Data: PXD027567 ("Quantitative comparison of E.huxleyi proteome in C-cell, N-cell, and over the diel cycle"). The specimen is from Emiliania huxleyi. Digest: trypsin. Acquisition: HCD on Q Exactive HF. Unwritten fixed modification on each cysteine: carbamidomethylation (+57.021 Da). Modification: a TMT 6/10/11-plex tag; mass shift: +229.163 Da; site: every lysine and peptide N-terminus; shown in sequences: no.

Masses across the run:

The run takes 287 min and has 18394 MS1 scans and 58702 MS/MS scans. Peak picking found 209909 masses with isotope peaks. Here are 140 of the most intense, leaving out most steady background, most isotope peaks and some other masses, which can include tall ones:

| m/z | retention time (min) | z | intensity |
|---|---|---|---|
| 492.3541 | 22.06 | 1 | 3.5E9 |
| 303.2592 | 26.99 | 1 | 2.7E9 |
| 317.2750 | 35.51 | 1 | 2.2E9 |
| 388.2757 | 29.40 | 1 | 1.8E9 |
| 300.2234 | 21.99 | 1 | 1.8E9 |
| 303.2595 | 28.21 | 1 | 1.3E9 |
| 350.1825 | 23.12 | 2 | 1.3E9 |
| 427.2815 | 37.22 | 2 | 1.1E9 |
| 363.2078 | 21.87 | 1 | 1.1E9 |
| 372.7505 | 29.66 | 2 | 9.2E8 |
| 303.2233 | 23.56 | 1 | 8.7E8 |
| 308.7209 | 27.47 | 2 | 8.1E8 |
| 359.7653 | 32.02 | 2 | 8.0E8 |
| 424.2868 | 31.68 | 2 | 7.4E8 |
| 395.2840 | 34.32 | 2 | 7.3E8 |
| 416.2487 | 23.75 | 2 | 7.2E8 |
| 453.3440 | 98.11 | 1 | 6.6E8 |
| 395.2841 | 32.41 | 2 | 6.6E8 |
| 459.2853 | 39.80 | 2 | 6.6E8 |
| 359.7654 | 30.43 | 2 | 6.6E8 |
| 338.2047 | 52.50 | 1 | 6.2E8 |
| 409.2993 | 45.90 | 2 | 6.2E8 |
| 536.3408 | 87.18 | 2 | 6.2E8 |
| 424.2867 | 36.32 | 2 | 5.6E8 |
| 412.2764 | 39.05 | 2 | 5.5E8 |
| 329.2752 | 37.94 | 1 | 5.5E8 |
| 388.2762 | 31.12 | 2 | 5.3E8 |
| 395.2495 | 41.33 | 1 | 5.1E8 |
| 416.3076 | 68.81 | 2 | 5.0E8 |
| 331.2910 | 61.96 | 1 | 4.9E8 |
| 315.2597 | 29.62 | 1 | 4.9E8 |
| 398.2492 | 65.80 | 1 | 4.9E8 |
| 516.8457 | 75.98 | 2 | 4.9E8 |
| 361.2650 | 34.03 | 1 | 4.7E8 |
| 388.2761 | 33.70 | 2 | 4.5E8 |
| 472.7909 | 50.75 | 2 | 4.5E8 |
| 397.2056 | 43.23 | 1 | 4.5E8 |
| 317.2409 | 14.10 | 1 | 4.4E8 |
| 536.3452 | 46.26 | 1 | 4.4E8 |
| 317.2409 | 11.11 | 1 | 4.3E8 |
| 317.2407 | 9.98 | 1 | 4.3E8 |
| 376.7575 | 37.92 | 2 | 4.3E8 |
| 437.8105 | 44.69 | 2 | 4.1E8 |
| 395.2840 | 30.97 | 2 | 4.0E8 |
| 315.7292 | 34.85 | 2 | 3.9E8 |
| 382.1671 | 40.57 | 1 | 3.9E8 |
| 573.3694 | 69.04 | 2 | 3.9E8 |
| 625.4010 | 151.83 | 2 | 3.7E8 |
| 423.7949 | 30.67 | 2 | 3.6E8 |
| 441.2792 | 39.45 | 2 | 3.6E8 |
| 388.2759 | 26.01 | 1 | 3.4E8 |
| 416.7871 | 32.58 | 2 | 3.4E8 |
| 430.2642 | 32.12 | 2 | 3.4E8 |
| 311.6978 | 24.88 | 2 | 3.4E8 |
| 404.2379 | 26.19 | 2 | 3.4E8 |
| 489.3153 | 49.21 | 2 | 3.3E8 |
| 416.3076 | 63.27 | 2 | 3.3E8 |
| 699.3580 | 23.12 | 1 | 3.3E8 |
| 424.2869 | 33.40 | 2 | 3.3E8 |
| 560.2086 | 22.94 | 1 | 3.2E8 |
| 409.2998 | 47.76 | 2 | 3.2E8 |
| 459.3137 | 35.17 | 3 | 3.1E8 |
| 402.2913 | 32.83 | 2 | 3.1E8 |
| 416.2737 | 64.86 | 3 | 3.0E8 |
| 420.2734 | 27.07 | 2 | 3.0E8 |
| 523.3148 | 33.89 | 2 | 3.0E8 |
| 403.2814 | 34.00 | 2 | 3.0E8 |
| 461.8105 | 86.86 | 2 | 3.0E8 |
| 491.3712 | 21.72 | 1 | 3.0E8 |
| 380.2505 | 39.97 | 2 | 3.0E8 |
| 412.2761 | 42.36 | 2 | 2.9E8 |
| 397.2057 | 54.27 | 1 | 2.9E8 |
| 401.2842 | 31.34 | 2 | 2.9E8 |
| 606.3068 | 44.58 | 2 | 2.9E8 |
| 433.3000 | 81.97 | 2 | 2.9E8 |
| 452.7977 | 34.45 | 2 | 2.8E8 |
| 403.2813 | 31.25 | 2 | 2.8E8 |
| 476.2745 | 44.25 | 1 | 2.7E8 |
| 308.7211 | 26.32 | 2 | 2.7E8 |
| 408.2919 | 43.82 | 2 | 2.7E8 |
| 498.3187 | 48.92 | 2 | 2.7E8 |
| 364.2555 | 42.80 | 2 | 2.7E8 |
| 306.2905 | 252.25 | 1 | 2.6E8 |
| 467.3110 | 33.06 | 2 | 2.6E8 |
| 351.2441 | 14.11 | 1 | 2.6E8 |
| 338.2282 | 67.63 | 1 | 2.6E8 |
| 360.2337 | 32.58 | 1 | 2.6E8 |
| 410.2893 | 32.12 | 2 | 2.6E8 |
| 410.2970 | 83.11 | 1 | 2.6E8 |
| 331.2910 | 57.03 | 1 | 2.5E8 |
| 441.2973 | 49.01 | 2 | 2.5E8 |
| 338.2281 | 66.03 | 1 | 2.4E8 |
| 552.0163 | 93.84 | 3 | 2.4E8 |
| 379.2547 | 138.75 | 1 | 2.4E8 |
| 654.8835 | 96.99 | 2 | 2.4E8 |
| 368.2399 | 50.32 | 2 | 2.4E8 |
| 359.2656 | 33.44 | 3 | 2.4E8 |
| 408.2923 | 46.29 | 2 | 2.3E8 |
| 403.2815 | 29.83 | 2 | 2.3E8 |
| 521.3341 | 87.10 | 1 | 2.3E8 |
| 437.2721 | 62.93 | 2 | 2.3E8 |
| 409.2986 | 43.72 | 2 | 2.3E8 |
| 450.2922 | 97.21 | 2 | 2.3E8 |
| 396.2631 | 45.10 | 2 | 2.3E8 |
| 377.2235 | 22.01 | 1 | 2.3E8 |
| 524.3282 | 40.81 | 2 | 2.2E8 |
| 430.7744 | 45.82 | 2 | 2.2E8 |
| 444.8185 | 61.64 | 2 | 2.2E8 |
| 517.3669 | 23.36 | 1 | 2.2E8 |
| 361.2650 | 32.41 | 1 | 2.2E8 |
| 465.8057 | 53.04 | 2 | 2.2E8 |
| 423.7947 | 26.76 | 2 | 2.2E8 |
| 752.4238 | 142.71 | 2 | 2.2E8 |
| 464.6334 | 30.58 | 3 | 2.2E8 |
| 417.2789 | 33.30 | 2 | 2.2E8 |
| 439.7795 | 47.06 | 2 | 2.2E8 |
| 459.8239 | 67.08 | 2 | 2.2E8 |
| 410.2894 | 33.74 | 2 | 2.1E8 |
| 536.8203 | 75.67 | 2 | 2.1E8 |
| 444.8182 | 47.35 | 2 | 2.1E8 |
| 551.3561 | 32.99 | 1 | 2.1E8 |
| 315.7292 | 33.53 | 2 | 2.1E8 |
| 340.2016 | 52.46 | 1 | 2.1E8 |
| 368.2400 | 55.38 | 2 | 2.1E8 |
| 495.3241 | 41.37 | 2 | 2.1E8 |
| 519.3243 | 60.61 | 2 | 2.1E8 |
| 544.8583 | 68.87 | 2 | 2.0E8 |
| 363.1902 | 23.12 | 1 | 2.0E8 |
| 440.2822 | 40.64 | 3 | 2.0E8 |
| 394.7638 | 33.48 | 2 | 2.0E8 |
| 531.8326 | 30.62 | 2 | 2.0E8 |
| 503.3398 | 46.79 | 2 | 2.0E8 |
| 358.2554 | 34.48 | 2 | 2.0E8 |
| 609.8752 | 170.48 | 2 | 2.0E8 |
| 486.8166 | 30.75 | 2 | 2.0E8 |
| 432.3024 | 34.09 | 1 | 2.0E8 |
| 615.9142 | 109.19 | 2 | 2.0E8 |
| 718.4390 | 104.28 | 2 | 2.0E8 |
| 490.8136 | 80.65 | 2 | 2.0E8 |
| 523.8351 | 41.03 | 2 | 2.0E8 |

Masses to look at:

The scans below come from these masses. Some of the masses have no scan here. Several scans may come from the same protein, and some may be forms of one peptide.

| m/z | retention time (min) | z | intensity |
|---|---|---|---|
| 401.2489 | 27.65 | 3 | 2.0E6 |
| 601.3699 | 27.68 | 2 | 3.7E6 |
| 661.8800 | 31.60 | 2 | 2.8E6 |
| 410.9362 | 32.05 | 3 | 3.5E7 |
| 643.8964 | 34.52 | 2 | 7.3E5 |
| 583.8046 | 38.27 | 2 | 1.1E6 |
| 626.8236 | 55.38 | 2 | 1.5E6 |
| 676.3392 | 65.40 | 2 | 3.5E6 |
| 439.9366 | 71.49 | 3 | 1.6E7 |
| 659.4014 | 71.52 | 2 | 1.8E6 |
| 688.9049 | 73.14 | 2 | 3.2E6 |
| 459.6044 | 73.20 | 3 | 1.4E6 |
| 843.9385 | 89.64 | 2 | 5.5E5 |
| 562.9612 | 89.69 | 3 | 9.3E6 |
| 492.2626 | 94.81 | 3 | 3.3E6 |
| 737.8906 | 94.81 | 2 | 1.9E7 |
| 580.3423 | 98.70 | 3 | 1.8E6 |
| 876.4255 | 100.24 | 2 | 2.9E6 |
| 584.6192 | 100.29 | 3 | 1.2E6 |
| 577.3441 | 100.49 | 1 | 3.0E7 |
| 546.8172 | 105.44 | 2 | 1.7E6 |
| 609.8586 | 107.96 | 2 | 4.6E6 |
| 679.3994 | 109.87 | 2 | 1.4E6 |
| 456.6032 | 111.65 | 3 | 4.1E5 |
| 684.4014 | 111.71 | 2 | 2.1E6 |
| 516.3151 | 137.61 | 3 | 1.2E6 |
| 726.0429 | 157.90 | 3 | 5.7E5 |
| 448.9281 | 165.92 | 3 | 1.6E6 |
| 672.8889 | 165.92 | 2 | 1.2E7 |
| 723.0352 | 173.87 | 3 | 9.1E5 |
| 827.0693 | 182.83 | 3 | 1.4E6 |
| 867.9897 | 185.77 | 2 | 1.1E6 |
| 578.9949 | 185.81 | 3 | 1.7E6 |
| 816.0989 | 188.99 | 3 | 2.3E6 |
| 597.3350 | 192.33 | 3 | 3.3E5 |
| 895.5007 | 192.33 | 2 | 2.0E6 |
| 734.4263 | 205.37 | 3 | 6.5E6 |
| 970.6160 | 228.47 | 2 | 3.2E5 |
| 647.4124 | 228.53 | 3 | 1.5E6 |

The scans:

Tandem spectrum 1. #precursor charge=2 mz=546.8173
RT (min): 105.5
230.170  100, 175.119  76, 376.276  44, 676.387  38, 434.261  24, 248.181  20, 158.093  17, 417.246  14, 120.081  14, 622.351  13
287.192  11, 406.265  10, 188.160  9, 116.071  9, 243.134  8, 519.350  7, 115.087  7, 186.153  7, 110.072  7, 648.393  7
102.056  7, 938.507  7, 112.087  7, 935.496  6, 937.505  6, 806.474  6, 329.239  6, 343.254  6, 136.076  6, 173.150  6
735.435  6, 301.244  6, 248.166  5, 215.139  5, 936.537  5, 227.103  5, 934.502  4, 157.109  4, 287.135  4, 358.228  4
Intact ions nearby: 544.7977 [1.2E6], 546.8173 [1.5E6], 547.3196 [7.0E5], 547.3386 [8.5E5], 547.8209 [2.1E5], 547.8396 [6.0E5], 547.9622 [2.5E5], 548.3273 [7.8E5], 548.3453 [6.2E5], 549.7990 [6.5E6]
Matches: not identified

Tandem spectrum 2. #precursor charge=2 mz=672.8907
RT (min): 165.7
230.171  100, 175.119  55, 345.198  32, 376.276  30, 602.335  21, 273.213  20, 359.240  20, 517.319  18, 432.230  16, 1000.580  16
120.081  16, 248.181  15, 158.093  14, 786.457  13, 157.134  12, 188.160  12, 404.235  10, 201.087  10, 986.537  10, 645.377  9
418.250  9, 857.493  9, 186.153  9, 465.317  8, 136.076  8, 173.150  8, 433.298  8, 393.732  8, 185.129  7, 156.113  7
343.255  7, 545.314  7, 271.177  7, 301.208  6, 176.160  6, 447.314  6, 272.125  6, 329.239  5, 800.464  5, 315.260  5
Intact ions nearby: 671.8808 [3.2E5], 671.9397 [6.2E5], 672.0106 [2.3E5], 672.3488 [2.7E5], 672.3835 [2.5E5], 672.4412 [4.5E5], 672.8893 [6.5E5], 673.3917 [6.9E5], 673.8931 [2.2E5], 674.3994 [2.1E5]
Matches:
#1 DSLGALAEAIR 99%
Fragment matches:
internal AL-CO 157.13
y1-NH3+ 158.09
y1+ 175.12
internal AL 185.13
internal AE 201.09
tag ion 230.17
y2-NH3+ 271.18
internal AEA 272.13
b1+ 345.20
y3+ 359.24
a2+ 404.24
b2+ 432.23
a3+ 517.32
b3+ 545.31
b4+ 602.34
b6+ 786.46
y8+ 800.46
b7+ 857.49
b8+ 986.54
y10+ 1000.58

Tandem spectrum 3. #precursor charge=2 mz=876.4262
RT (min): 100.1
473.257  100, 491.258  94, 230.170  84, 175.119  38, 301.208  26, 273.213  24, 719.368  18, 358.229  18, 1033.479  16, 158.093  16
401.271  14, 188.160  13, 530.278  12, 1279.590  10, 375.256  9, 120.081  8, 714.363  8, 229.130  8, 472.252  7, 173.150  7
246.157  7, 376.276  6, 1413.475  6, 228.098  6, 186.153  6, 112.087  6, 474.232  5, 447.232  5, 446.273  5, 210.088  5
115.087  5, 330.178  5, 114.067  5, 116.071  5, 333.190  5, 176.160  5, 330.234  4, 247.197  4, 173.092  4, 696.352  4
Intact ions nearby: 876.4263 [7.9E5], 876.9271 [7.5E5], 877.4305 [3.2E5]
Matches:
#1 AGDGPSFGDLDGSTAR 99%
Fragment matches:
R-NH3 immonium 112.09
F immonium 120.08
y1-NH3+ 158.09
internal TA 173.09
y1+ 175.12
y2-NH3+ 229.13
tag ion 230.17
y2+ 246.16
a1+ 273.21
b1+ 301.21
y3-NH3+ 330.18
a2+ 330.23
b2+ 358.23
b3+ 473.26
y5-NH3+ 474.23
y5+ 491.26
b4+ 530.28
b6-H2O+ 696.35
b6+ 714.36
y7+ 719.37
b9+ 1033.48
y13+ 1279.59

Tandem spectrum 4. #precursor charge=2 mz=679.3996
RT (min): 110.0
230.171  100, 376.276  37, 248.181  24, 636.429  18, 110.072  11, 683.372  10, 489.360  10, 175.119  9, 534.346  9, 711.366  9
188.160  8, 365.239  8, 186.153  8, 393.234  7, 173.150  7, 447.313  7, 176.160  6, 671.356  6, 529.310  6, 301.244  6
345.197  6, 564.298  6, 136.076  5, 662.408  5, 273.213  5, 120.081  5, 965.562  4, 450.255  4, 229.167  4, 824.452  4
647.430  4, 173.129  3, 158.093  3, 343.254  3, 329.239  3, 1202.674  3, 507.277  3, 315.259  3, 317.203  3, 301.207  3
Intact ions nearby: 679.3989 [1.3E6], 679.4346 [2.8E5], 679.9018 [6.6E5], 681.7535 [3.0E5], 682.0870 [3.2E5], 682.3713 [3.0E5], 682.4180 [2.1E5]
Matches:
#1 YGGGFISAK 99%
Fragment matches:
F immonium 120.08
Y immonium 136.08
tag ion 230.17
a1+ 365.24
y1+ 376.28
b1+ 393.23
y2+ 447.31
b2+ 450.26
b3+ 507.28
y3+ 534.35
b4+ 564.30
y4+ 647.43
a5+ 683.37
b5+ 711.37
b6+ 824.45
y8+ 965.56

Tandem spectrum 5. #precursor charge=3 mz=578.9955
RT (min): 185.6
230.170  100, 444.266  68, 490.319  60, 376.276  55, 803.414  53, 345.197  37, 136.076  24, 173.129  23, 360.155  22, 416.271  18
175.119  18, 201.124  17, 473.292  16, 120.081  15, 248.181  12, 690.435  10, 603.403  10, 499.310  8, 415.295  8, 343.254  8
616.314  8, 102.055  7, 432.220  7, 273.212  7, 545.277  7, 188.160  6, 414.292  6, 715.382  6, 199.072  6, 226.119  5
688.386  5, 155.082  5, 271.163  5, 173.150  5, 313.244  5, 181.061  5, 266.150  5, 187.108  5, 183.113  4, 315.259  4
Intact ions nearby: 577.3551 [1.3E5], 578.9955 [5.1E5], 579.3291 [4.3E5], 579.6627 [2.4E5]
Matches:
#1 DVPFDIESLNK 99%
Fragment matches:
E immonium 102.06
F immonium 120.08
internal SL-CO 173.13
internal SL-H2O 183.11
internal SL 201.12
tag ion 230.17
b1+ 345.20
internal PFD 360.16
y1+ 376.28
a2+ 416.27
b2+ 444.27
y2-NH3+ 473.29
y2+ 490.32
y3+ 603.40
b4+ 688.39
y4+ 690.44
b5+ 803.41

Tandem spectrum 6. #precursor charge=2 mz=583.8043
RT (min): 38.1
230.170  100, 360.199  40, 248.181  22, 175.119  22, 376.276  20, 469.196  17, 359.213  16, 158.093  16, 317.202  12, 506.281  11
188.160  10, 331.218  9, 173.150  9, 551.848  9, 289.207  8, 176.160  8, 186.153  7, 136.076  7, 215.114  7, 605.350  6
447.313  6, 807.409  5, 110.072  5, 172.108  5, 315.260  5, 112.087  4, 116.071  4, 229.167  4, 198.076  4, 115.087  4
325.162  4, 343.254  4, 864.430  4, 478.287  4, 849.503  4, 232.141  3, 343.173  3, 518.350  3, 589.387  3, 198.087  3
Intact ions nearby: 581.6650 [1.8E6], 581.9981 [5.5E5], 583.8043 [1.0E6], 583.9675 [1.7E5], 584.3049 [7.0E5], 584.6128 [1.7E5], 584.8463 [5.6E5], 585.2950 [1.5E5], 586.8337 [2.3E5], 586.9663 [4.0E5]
Matches:
#1 EFVSDGAGR 99%
Fragment matches:
R-NH3 immonium 112.09
y1-NH3+ 158.09
y1+ 175.12
y2-NH3+ 215.11
tag ion 230.17
y2+ 232.14
a1+ 331.22
y4-NH3+ 343.17
b1+ 359.21
y4+ 360.20
a2+ 478.29
b2+ 506.28
b3+ 605.35
b5+ 807.41
b6+ 864.43

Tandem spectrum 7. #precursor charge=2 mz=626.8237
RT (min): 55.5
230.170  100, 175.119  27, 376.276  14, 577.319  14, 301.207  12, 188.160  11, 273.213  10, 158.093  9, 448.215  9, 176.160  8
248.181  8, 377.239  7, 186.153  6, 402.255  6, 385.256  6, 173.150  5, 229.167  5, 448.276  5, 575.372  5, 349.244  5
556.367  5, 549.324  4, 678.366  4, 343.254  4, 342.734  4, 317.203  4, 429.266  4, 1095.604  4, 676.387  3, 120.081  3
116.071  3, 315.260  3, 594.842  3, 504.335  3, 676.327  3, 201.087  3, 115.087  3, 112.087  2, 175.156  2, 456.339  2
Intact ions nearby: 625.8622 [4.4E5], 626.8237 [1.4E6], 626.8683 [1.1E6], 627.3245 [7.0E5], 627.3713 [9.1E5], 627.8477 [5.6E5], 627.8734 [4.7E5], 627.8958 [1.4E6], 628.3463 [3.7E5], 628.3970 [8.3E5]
Matches:
#1 FAEVEGSER 99%
Fragment matches:
R-NH3 immonium 112.09
F immonium 120.08
y1-NH3+ 158.09
y1+ 175.12
tag ion 230.17
a1+ 349.24
b1+ 377.24
y4+ 448.22
b2+ 448.28
a3+ 549.32
b3+ 577.32
y6+ 676.33
b4+ 676.39

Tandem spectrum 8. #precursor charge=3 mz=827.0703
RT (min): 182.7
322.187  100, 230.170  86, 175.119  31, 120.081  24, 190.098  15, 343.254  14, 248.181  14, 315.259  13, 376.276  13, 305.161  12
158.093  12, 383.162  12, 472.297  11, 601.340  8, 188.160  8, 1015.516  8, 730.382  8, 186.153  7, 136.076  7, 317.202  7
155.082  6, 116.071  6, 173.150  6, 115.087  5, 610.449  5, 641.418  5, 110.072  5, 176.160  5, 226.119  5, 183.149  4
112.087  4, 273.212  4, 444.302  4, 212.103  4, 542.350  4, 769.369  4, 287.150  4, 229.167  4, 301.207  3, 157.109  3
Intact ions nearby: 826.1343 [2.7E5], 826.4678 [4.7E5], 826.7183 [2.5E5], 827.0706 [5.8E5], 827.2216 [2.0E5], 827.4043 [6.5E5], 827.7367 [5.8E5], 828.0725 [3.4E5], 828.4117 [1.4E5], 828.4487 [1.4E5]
Matches: unknown

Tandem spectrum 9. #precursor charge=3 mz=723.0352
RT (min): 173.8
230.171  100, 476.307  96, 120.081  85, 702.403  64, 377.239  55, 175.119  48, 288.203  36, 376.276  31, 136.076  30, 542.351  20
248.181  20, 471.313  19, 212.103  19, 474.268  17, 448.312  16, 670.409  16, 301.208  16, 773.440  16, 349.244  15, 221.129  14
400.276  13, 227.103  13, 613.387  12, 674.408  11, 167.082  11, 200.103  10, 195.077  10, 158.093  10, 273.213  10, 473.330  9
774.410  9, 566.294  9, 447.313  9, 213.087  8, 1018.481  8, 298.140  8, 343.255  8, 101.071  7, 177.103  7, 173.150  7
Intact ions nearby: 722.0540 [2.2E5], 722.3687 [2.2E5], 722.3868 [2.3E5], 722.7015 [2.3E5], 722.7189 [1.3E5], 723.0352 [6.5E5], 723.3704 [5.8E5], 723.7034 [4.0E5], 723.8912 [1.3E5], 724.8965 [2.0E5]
Matches:
#1 FVPEAQTFDESNVGELR 99%
Fragment matches:
Q immonium 101.07
F immonium 120.08
y1-NH3+ 158.09
y1+ 175.12
internal AQ 200.10
internal PE 227.10
tag ion 230.17
y2+ 288.20
internal PEA 298.14
a1+ 349.24
b1+ 377.24
a2+ 448.31
y4+ 474.27
b2+ 476.31
a4+ 674.41
b4+ 702.40
b5+ 773.44
y7+ 774.41
y9+ 1018.48

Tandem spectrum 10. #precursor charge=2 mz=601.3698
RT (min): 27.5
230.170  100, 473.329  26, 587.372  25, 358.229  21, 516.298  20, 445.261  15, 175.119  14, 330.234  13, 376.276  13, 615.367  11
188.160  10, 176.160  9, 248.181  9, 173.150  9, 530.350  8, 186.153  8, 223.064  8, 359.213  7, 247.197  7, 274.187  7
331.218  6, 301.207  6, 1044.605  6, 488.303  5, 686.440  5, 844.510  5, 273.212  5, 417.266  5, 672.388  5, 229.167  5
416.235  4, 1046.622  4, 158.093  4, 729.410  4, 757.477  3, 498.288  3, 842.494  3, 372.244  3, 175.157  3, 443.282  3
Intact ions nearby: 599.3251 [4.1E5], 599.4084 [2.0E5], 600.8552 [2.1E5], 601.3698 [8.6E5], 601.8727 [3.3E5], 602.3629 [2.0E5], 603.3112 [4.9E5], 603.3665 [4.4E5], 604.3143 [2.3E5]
Matches:
#1 QSAVGGPK 99%
Fragment matches:
tag ion 230.17
a1+ 330.23
b1+ 358.23
y1+ 376.28
a2+ 417.27
b2+ 445.26
y2+ 473.33
a3+ 488.30
b3-H2O+ 498.29
b3+ 516.30
y3+ 530.35
y4+ 587.37
b4+ 615.37
b5+ 672.39
y5+ 686.44
b6+ 729.41
y6+ 757.48
y7+ 844.51

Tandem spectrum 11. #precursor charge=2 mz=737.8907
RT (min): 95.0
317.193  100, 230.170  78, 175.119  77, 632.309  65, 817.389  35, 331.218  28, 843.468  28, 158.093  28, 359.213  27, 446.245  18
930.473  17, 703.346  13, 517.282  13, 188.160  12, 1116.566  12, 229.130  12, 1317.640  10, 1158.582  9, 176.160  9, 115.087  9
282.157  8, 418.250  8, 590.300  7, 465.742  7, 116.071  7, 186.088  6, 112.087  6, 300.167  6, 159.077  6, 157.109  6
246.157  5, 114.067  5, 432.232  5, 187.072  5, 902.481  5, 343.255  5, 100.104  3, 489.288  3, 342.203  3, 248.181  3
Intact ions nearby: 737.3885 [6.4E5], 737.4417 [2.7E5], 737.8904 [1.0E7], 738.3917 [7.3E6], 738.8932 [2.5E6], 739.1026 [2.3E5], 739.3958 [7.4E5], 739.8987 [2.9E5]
Matches:
#1 TDADAEVAVGAAR 98%
Fragment matches:
R-NH3 immonium 112.09
y1-H2O+ 157.11
y1-NH3+ 158.09
internal DA-CO 159.08
y1+ 175.12
internal DA 187.07
y2-NH3+ 229.13
tag ion 230.17
y2+ 246.16
y3-NH3+ 300.17
y3+ 317.19
b1+ 331.22
a2+ 418.25
b2+ 446.25
a3+ 489.29
b3+ 517.28
b4+ 632.31
b5+ 703.35
y9+ 843.47
b10+ 1158.58

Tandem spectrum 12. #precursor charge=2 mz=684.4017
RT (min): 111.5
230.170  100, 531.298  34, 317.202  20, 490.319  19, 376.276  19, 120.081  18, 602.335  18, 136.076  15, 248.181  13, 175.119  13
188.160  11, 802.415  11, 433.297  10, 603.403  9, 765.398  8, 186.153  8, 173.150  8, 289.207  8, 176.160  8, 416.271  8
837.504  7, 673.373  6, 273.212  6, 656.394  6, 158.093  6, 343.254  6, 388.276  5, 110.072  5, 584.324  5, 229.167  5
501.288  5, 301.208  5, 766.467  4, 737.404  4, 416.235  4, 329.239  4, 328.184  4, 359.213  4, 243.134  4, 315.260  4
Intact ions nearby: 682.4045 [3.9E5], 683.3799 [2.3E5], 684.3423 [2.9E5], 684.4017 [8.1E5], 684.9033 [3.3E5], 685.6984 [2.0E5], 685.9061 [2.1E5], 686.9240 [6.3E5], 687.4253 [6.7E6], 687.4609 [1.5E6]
Matches:
#1 SVDAYLGGK 99%
Fragment matches:
Y immonium 136.08
tag ion 230.17
a1+ 289.21
b1+ 317.20
y1+ 376.28
a2+ 388.28
b2+ 416.27
y2+ 433.30
y3+ 490.32
b3+ 531.30
b4-H2O+ 584.32
b4+ 602.34
y4+ 603.40
a5+ 737.40
b5+ 765.40
y5+ 766.47
y6+ 837.50

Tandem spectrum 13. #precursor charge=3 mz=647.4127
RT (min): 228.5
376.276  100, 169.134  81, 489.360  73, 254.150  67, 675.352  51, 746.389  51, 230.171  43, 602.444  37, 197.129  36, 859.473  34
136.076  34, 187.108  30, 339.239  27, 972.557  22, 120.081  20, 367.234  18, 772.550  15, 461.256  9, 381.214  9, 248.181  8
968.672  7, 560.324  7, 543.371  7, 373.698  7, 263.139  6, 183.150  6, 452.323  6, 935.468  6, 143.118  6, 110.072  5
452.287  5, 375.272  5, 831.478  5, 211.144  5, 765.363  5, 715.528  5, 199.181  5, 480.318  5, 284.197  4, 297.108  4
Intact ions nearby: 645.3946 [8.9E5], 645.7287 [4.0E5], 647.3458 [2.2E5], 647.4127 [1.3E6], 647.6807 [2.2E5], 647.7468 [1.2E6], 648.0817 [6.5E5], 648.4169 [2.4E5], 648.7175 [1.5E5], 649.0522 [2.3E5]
Matches:
#1 SGSVDAILPVGILIK 99%
Fragment matches:
internal PV-CO 169.13
internal LP-CO 183.15
internal SV 187.11
internal PV 197.13
internal LP 211.14
tag ion 230.17
internal PVG 254.15
internal GIL 284.20
internal LPVG 367.23
y1+ 376.28
b3+ 461.26
internal PVGIL 480.32
y2+ 489.36
b4+ 560.32
y3+ 602.44
b5+ 675.35
y4+ 715.53
b6+ 746.39
y5+ 772.55
a7+ 831.48
b7+ 859.47
y7+ 968.67
b8+ 972.56

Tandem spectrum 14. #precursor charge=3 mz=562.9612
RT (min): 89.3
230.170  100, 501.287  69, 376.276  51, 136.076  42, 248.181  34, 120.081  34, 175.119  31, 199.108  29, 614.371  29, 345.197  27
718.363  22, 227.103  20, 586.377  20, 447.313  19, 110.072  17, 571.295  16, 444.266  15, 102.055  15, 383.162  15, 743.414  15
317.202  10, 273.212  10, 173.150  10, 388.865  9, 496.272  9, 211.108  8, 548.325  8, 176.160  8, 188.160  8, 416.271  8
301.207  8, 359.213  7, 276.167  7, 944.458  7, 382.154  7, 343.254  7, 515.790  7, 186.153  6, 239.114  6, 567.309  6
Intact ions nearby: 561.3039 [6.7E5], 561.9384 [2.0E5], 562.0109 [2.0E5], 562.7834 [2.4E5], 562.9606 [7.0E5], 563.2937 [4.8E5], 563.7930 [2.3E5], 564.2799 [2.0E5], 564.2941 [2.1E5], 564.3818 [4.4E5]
Matches:
#1 DVGLEPEFGTHTR 99%
Fragment matches:
E immonium 102.06
H immonium 110.07
F immonium 120.08
y1+ 175.12
internal EP-CO 199.11
internal EP 227.10
tag ion 230.17
internal TH 239.11
y2+ 276.17
a1+ 317.20
b1+ 345.20
a2+ 416.27
b2+ 444.27
b3+ 501.29
y5+ 571.30
a4+ 586.38
b4+ 614.37
y6+ 718.36
b5+ 743.41
y8+ 944.46

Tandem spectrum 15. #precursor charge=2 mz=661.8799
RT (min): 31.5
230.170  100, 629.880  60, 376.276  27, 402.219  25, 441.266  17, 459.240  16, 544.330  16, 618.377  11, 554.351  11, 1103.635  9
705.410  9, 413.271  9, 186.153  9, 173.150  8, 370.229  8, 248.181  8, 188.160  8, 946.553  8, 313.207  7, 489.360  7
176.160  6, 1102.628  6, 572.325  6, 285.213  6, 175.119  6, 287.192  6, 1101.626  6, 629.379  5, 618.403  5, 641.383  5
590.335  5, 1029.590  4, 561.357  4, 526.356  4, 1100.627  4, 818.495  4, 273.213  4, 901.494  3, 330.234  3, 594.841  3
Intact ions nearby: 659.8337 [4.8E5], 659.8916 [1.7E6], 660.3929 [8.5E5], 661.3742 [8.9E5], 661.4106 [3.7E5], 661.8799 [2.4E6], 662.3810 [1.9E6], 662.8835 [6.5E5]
Matches:
#1 M[Oxidation]GALSGGQK 99%
Fragment matches:
tag ion 230.17
b2-CH4SO+ 370.23
y1+ 376.28
b3-CH4SO+ 441.27
y3-NH3+ 544.33
b4-CH4SO+ 554.35
y3+ 561.36
y4+ 618.38
p-CH4SO++ 629.88
b5-CH4SO+ 641.38
y5+ 705.41
y6+ 818.50
y8+ 946.55

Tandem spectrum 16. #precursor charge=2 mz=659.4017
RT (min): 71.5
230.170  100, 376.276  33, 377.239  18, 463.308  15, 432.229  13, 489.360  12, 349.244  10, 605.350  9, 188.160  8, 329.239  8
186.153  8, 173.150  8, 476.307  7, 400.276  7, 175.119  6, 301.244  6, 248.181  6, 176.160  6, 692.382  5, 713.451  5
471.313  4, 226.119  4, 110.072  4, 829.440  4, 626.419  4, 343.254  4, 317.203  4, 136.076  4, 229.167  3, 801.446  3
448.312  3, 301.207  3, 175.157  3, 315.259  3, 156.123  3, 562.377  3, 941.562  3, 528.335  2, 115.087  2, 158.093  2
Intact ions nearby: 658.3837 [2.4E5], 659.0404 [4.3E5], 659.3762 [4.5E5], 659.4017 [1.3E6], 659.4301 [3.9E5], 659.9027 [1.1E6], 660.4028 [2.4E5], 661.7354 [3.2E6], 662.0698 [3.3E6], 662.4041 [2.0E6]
Matches:
#1 FVESHLK 99%
Fragment matches:
H immonium 110.07
tag ion 230.17
a1+ 349.24
y1+ 376.28
b1+ 377.24
a2+ 448.31
b2+ 476.31
y2+ 489.36
b3+ 605.35
y3+ 626.42
b4+ 692.38
y4+ 713.45
a5+ 801.45
b5+ 829.44
y6+ 941.56

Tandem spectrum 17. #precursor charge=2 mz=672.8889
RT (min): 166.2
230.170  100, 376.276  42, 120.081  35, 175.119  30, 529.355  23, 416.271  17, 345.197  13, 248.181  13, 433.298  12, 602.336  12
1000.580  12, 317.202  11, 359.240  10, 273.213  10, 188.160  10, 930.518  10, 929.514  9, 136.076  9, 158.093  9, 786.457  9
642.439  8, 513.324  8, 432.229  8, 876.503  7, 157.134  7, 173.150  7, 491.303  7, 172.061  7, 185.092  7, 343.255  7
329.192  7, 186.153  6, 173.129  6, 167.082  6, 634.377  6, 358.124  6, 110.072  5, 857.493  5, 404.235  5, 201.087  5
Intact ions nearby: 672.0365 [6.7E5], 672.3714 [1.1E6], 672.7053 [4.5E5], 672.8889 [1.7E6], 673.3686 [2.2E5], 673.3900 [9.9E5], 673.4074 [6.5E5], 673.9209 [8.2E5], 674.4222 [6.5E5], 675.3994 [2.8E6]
Same precursor as scan 2. Shared peaks include that scan's b1+, b2+, b4+, b6+, b7+, y1+, y3+ and y10+.
Matches:
#1 DSLGALAEAIR 99%
Fragment matches:
y1-NH3+ 158.09
y1+ 175.12
tag ion 230.17
a1+ 317.20
b1+ 345.20
y3+ 359.24
a2+ 404.24
b2+ 432.23
b4+ 602.34
b6+ 786.46
b7+ 857.49
y10+ 1000.58

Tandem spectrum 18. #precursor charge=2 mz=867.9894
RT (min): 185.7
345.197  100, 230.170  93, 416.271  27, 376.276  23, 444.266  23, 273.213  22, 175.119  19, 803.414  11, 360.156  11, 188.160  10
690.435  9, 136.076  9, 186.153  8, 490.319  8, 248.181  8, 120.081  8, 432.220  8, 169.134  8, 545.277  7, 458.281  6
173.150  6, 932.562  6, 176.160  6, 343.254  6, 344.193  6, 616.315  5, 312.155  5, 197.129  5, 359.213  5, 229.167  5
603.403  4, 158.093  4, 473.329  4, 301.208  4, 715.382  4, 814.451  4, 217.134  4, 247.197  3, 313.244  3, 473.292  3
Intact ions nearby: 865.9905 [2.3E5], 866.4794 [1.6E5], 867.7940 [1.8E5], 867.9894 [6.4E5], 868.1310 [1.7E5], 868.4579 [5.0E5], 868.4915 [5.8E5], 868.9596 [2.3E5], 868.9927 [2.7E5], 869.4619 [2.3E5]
The same neutral mass as scan 5, in a different charge state and at about the same time. The peaks in common include that scan's b1+, b2+, b5+, y1+, y2+, y3+ and y4+.
Matches:
#1 DVPFDIESLNK 95%
Fragment matches:
F immonium 120.08
internal VP-CO 169.13
internal VP 197.13
tag ion 230.17
b1+ 345.20
internal PFD 360.16
y1+ 376.28
a2+ 416.27
b2+ 444.27
y2-NH3+ 473.29
y2+ 490.32
y3+ 603.40
y4+ 690.44
b5+ 803.41
y6+ 932.56

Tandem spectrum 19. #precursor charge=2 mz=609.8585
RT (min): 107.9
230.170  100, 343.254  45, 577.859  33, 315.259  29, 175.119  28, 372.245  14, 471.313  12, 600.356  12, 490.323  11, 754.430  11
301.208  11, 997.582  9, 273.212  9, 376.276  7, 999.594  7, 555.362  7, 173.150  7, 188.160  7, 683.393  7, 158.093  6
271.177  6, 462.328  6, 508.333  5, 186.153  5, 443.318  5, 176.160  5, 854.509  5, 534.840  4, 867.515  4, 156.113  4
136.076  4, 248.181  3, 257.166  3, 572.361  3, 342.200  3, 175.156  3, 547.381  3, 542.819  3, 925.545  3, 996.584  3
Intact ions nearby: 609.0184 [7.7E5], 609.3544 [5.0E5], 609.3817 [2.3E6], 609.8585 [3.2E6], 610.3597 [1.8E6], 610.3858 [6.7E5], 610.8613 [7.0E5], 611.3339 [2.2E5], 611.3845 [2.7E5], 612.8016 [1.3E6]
Matches:
#1 AAVEM[Oxidation]ALLR 99%
Fragment matches:
y1-NH3+ 158.09
y1+ 175.12
tag ion 230.17
y2-NH3+ 271.18
a1+ 273.21
b1+ 301.21
b2+ 372.25
a3+ 443.32
b3+ 471.31
y5-CH4SO+ 555.36
a4+ 572.36
p-CH4SO++ 577.86
b4+ 600.36
b5-CH4SO+ 683.39
b6-CH4SO+ 754.43
y8-CH4SO+ 854.51
b7-CH4SO+ 867.52

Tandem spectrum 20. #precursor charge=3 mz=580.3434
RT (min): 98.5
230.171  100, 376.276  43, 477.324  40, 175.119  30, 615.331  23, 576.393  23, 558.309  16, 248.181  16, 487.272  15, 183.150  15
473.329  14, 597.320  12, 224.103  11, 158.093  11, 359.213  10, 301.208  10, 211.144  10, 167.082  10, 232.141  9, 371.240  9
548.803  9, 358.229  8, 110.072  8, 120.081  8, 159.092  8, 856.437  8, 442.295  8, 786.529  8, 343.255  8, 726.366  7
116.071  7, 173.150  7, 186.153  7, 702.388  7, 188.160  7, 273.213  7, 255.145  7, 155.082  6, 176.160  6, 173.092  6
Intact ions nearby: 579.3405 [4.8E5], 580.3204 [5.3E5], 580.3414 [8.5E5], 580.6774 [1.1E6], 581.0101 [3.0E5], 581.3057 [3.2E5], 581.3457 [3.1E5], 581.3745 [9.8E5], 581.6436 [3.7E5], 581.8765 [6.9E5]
Matches:
#1 AGEAGPSGPPLVTK 99%
Fragment matches:
tag ion 230.17
a1+ 273.21
b1+ 301.21
b2+ 358.23
y1+ 376.28
y6++ 442.30
y2+ 477.32
b3+ 487.27
b4+ 558.31
y3+ 576.39
b5-H2O+ 597.32
b5+ 615.33
y5+ 786.53
b8+ 856.44

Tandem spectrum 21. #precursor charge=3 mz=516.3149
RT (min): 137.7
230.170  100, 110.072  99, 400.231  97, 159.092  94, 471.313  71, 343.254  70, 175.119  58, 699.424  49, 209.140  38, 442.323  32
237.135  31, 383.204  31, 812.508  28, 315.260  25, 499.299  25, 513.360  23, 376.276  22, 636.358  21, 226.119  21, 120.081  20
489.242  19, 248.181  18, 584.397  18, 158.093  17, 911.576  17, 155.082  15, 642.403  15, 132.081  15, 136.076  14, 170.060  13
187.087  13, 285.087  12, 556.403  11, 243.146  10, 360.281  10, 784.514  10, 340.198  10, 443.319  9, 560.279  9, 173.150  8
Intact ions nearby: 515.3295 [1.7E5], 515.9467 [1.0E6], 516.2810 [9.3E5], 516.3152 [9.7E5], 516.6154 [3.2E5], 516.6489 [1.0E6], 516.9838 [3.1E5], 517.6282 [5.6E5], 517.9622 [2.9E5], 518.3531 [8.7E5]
Matches:
#1 LVAEGLVHVPGAR 99%
Fragment matches:
H immonium 110.07
internal PG 155.08
y1-NH3+ 158.09
y1+ 175.12
internal VH-CO 209.14
internal PGA 226.12
tag ion 230.17
internal VH 237.14
a1+ 315.26
b1+ 343.25
y4-NH3+ 383.20
y4+ 400.23
b2+ 442.32
y5+ 499.30
b3+ 513.36
y6+ 636.36
b4+ 642.40
b5+ 699.42
a6+ 784.51
b6+ 812.51
b7+ 911.58

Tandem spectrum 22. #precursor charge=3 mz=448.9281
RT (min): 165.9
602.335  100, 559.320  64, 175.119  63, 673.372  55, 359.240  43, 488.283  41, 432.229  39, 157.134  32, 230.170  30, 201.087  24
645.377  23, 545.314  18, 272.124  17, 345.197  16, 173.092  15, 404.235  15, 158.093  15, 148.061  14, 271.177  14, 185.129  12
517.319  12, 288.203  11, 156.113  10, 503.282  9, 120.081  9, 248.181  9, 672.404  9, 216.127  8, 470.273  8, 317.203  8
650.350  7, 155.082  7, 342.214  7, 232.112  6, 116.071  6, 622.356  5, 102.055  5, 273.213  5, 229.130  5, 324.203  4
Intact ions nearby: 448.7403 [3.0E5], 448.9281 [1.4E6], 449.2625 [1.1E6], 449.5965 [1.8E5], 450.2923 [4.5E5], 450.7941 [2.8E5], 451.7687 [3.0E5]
Same neutral mass as scan 17, at another charge and at about the same time. Recurring here: scan 17's b1+, b2+, b4+, y1+ and y3+.
Matches:
#1 DSLGALAEAIR 99%
Fragment matches:
E immonium 102.06
internal AL-CO 157.13
y1-NH3+ 158.09
internal AE-CO 173.09
y1+ 175.12
internal AL 185.13
internal AE 201.09
tag ion 230.17
y2-NH3+ 271.18
internal AEA 272.12
y2+ 288.20
a1+ 317.20
y3-NH3+ 342.21
b1+ 345.20
y3+ 359.24
a2+ 404.24
b2+ 432.23
y4-H2O+ 470.27
y4+ 488.28
a3+ 517.32
b3+ 545.31
y5+ 559.32
b4+ 602.34
a5+ 645.38
y6+ 672.40
b5+ 673.37

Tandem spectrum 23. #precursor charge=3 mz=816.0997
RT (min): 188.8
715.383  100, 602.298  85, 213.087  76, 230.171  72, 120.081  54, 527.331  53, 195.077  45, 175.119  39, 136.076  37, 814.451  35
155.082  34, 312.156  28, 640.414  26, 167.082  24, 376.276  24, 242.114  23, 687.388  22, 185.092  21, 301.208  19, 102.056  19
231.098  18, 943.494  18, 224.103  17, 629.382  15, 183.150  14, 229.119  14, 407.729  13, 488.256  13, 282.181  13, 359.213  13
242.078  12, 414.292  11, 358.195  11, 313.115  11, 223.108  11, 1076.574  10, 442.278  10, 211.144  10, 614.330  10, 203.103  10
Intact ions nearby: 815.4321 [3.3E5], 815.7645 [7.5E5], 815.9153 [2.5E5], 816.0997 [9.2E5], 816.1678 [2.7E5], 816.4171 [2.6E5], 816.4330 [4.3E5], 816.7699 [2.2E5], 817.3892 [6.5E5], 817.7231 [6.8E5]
Matches:
#1 EENIVETEVPGSYELPLAAR at M+1 99%
Fragment matches:
E immonium 102.06
Y immonium 136.08
y1+ 175.12
internal PGS-H2O 224.10
tag ion 230.17
internal PGS 242.11
internal PLA 282.18
b1+ 359.21
b2+ 488.26
y5+ 527.33
b3+ 602.30
y6+ 640.41
a4+ 687.39
b4+ 715.38
b5+ 814.45
b6+ 943.49
y10+ 1076.57

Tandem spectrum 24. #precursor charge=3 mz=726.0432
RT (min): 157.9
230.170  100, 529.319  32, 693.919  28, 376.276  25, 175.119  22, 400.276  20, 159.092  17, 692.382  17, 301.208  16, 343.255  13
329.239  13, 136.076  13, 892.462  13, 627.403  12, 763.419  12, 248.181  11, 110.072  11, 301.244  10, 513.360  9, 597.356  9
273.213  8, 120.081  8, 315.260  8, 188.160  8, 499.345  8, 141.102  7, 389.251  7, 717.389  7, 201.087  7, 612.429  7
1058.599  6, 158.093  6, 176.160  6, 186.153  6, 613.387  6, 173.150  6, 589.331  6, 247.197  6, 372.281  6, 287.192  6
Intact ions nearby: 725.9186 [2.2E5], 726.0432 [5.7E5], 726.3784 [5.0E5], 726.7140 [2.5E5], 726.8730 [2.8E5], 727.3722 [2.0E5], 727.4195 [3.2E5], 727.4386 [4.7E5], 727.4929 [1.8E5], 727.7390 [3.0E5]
Matches:
#1 LADYAEINGPADQAELTR 99%
Fragment matches:
Y immonium 136.08
y1-NH3+ 158.09
y1+ 175.12
tag ion 230.17
a1+ 315.26
b1+ 343.26
y3+ 389.25
b3+ 529.32
y5+ 589.33
b4+ 692.38
y6+ 717.39
b5+ 763.42
b6+ 892.46

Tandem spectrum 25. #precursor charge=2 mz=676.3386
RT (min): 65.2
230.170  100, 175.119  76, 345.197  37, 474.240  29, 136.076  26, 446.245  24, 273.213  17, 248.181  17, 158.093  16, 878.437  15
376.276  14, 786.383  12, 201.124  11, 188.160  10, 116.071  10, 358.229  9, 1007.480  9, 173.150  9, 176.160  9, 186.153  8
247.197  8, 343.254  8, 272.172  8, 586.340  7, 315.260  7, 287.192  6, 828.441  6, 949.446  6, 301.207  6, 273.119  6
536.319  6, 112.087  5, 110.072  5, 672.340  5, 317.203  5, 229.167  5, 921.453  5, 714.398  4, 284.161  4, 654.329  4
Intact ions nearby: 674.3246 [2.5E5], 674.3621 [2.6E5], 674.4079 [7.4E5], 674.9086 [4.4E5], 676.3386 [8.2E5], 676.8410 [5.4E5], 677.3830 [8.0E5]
Matches:
#1 DEPTNYLDR 99%
Fragment matches:
R-NH3 immonium 112.09
Y immonium 136.08
y1-NH3+ 158.09
y1+ 175.12
tag ion 230.17
y2-NH3+ 273.12
a1+ 317.20
b1+ 345.20
a2+ 446.25
b2+ 474.24
b4-H2O+ 654.33
b4+ 672.34
b5+ 786.38
y7+ 878.44
a6+ 921.45
b6+ 949.45
y8+ 1007.48

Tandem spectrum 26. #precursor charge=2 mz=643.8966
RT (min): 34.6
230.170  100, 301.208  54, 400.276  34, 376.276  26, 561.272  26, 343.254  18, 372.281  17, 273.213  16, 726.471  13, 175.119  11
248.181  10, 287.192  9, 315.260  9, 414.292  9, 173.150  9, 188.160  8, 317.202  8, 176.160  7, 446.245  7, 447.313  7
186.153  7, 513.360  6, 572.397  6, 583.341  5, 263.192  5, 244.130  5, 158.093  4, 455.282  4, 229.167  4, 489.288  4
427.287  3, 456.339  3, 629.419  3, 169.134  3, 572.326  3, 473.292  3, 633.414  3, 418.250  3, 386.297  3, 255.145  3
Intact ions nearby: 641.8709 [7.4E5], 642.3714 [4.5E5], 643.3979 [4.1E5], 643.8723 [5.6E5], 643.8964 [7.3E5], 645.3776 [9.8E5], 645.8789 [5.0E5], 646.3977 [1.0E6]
Matches:
#1 GPAQASVAK 90%
Fragment matches:
tag ion 230.17
b1+ 287.19
y1+ 376.28
a3+ 427.29
y2+ 447.31
b3+ 455.28
b4+ 583.34
y4+ 633.41

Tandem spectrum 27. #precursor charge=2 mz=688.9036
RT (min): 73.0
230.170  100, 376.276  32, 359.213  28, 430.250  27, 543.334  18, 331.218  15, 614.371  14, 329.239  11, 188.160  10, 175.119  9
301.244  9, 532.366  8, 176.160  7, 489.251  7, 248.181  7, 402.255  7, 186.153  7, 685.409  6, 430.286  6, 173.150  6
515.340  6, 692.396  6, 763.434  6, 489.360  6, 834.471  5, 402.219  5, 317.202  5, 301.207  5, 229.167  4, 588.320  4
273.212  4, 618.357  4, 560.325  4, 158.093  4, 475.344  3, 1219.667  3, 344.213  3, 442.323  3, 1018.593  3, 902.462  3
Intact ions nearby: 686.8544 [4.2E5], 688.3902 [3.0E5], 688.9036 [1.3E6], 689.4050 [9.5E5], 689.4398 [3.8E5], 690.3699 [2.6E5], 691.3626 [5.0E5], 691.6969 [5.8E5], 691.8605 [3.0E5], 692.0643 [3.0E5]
Matches:
#1 EALAACGVK 99%
Fragment matches:
tag ion 230.17
a1+ 331.22
b1+ 359.21
y1+ 376.28
a2+ 402.26
b2+ 430.25
y2+ 475.34
a3+ 515.34
y3+ 532.37
b3+ 543.33
b4+ 614.37
b5+ 685.41
y4+ 692.40
y5+ 763.43
y6+ 834.47
b7+ 902.46
y8+ 1018.59

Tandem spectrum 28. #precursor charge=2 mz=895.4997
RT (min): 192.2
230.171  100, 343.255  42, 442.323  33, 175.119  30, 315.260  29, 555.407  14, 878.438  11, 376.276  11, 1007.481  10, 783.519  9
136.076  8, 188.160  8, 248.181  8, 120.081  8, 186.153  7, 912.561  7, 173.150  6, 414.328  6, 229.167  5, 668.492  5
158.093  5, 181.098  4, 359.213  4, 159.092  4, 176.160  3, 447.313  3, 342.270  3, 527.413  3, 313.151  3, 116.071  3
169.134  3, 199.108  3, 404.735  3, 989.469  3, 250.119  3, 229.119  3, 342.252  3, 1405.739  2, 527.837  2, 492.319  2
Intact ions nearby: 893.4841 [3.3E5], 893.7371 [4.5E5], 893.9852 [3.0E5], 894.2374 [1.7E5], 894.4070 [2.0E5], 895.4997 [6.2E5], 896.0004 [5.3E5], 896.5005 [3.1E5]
Relative to scan 25, the neutral mass is about 438.32 Da heavier. Shared peaks include that scan's y1+, y7+ and y8+. Shifted by that mass: that scan's b1+ to 783.52 (b5+ here), b2+ to 912.56 (b6+ here).
Matches:
#1 IVILDEPTNYLDR 99%
Fragment matches:
Y immonium 136.08
y1-NH3+ 158.09
y1+ 175.12
internal PT-H2O 181.10
internal PT 199.11
internal LD 229.12
tag ion 230.17
internal PTN 313.15
a1+ 315.26
b1+ 343.26
a2+ 414.33
b2+ 442.32
a3+ 527.41
b3+ 555.41
b4+ 668.49
b5+ 783.52
y7+ 878.44
b6+ 912.56
y8-H2O+ 989.47
y8+ 1007.48

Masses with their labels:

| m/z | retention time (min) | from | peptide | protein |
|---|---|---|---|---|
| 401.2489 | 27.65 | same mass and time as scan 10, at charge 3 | QSAVGGPK | 6,7-dimethyl-8-ribityllumazine synthase (R1DZ98) |
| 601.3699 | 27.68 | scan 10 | QSAVGGPK | 6,7-dimethyl-8-ribityllumazine synthase (R1DZ98) |
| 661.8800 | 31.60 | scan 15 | M[Oxidation]GALSGGQK | ABC transporter domain-containing protein (A0A7S3W9T2) |
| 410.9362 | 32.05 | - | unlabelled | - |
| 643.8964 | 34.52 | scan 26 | GPAQASVAK | UBA domain-containing protein (R1F476) |
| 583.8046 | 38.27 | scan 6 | EFVSDGAGR | Glutamate synthase (A0A7S3TBG3) |
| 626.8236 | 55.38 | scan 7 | FAEVEGSER | Glutamate synthase (A0A7S3TBG3) |
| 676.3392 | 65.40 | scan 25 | DEPTNYLDR | ABC transporter domain-containing protein (A0A7S3W9T2) |
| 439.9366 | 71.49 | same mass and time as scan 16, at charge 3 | FVESHLK | ABC transporter domain-containing protein (A0A7S3W9T2) |
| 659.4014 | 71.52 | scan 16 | FVESHLK | ABC transporter domain-containing protein (A0A7S3W9T2) |
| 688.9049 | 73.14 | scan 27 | EALAACGVK | 6,7-dimethyl-8-ribityllumazine synthase (R1DZ98) |
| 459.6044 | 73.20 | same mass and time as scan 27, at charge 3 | EALAACGVK | 6,7-dimethyl-8-ribityllumazine synthase (R1DZ98) |
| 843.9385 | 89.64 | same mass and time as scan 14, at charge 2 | DVGLEPEFGTHTR | ABC transporter domain-containing protein (A0A7S3W9T2) |
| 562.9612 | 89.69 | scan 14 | DVGLEPEFGTHTR | ABC transporter domain-containing protein (A0A7S3W9T2) |
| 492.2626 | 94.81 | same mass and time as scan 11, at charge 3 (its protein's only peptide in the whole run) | TDADAEVAVGAAR | PNPLA domain-containing protein (A0A7S3T294) (rests on one peptide) |
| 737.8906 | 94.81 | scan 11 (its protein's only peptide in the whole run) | TDADAEVAVGAAR | PNPLA domain-containing protein (A0A7S3T294) (rests on one peptide) |
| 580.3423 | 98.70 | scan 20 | AGEAGPSGPPLVTK | UBA domain-containing protein (R1F476) |
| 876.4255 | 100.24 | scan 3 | AGDGPSFGDLDGSTAR | 6,7-dimethyl-8-ribityllumazine synthase (R1DZ98) |
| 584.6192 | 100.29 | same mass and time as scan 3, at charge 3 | AGDGPSFGDLDGSTAR | 6,7-dimethyl-8-ribityllumazine synthase (R1DZ98) |
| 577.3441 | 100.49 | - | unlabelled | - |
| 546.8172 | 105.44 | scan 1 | unlabelled | - |
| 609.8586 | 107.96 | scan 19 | AAVEM[Oxidation]ALLR | 6,7-dimethyl-8-ribityllumazine synthase (R1DZ98) |
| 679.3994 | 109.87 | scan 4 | YGGGFISAK | Glutamate synthase (A0A7S3TBG3) |
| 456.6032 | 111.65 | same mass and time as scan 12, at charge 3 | SVDAYLGGK | Glutamate synthase (A0A7S3TBG3) |
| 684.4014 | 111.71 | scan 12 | SVDAYLGGK | Glutamate synthase (A0A7S3TBG3) |
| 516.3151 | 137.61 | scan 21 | LVAEGLVHVPGAR | UBA domain-containing protein (R1F476) |
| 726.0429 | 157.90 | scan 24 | LADYAEINGPADQAELTR | Glutamate synthase (A0A7S3TBG3) |
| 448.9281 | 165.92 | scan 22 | DSLGALAEAIR | ABC transporter domain-containing protein (A0A7S3W9T2) |
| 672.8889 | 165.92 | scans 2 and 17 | DSLGALAEAIR | ABC transporter domain-containing protein (A0A7S3W9T2) |
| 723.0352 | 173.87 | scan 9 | FVPEAQTFDESNVGELR | UBA domain-containing protein (R1F476) |
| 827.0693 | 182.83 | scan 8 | unlabelled | - |
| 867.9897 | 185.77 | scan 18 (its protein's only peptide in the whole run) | DVPFDIESLNK | Uncharacterized protein (A0A7S3RP32) (rests on one peptide) |
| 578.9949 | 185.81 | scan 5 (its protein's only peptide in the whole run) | DVPFDIESLNK | Uncharacterized protein (A0A7S3RP32) (rests on one peptide) |
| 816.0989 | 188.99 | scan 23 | EENIVETEVPGSYELPLAAR at M+1 | 6,7-dimethyl-8-ribityllumazine synthase (R1DZ98) |
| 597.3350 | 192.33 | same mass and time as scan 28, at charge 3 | IVILDEPTNYLDR | ABC transporter domain-containing protein (A0A7S3W9T2) |
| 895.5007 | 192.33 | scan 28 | IVILDEPTNYLDR | ABC transporter domain-containing protein (A0A7S3W9T2) |
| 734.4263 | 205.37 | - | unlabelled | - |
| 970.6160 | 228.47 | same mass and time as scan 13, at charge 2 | SGSVDAILPVGILIK | 6,7-dimethyl-8-ribityllumazine synthase (R1DZ98) |
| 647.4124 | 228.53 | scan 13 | SGSVDAILPVGILIK | 6,7-dimethyl-8-ribityllumazine synthase (R1DZ98) |

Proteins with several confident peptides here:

- Scans 2, 14, 15, 16, 17, 22, 25 and 28: 6 peptides of ABC transporter domain-containing protein (EHUX00137_LOCUS14760, A0A7S3W9T2). These scans cover residues 905-933 and 948-971 of its 1012 residues.
- Scans 3, 10, 13, 19, 23 and 27: 6 peptides of 6,7-dimethyl-8-ribityllumazine synthase (EMIHUDRAFT_434395, R1DZ98). These scans cover residues 33-48, 70-98, 103-117 and 175-191 of its 218 residues.
- Scans 4, 6, 7, 12 and 24: 5 peptides of Glutamate synthase (EHUX00137_LOCUS35668, A0A7S3TBG3). These scans cover residues 66-83, 358-366, 451-459, 476-484 and 558-566 of its 568 residues.
- Scans 9, 20, 21 and 26: 4 peptides of UBA domain-containing protein (EMIHUDRAFT_415365, R1F476). These scans cover residues 71-87, 128-141, 285-297 and 387-395 of its 423 residues.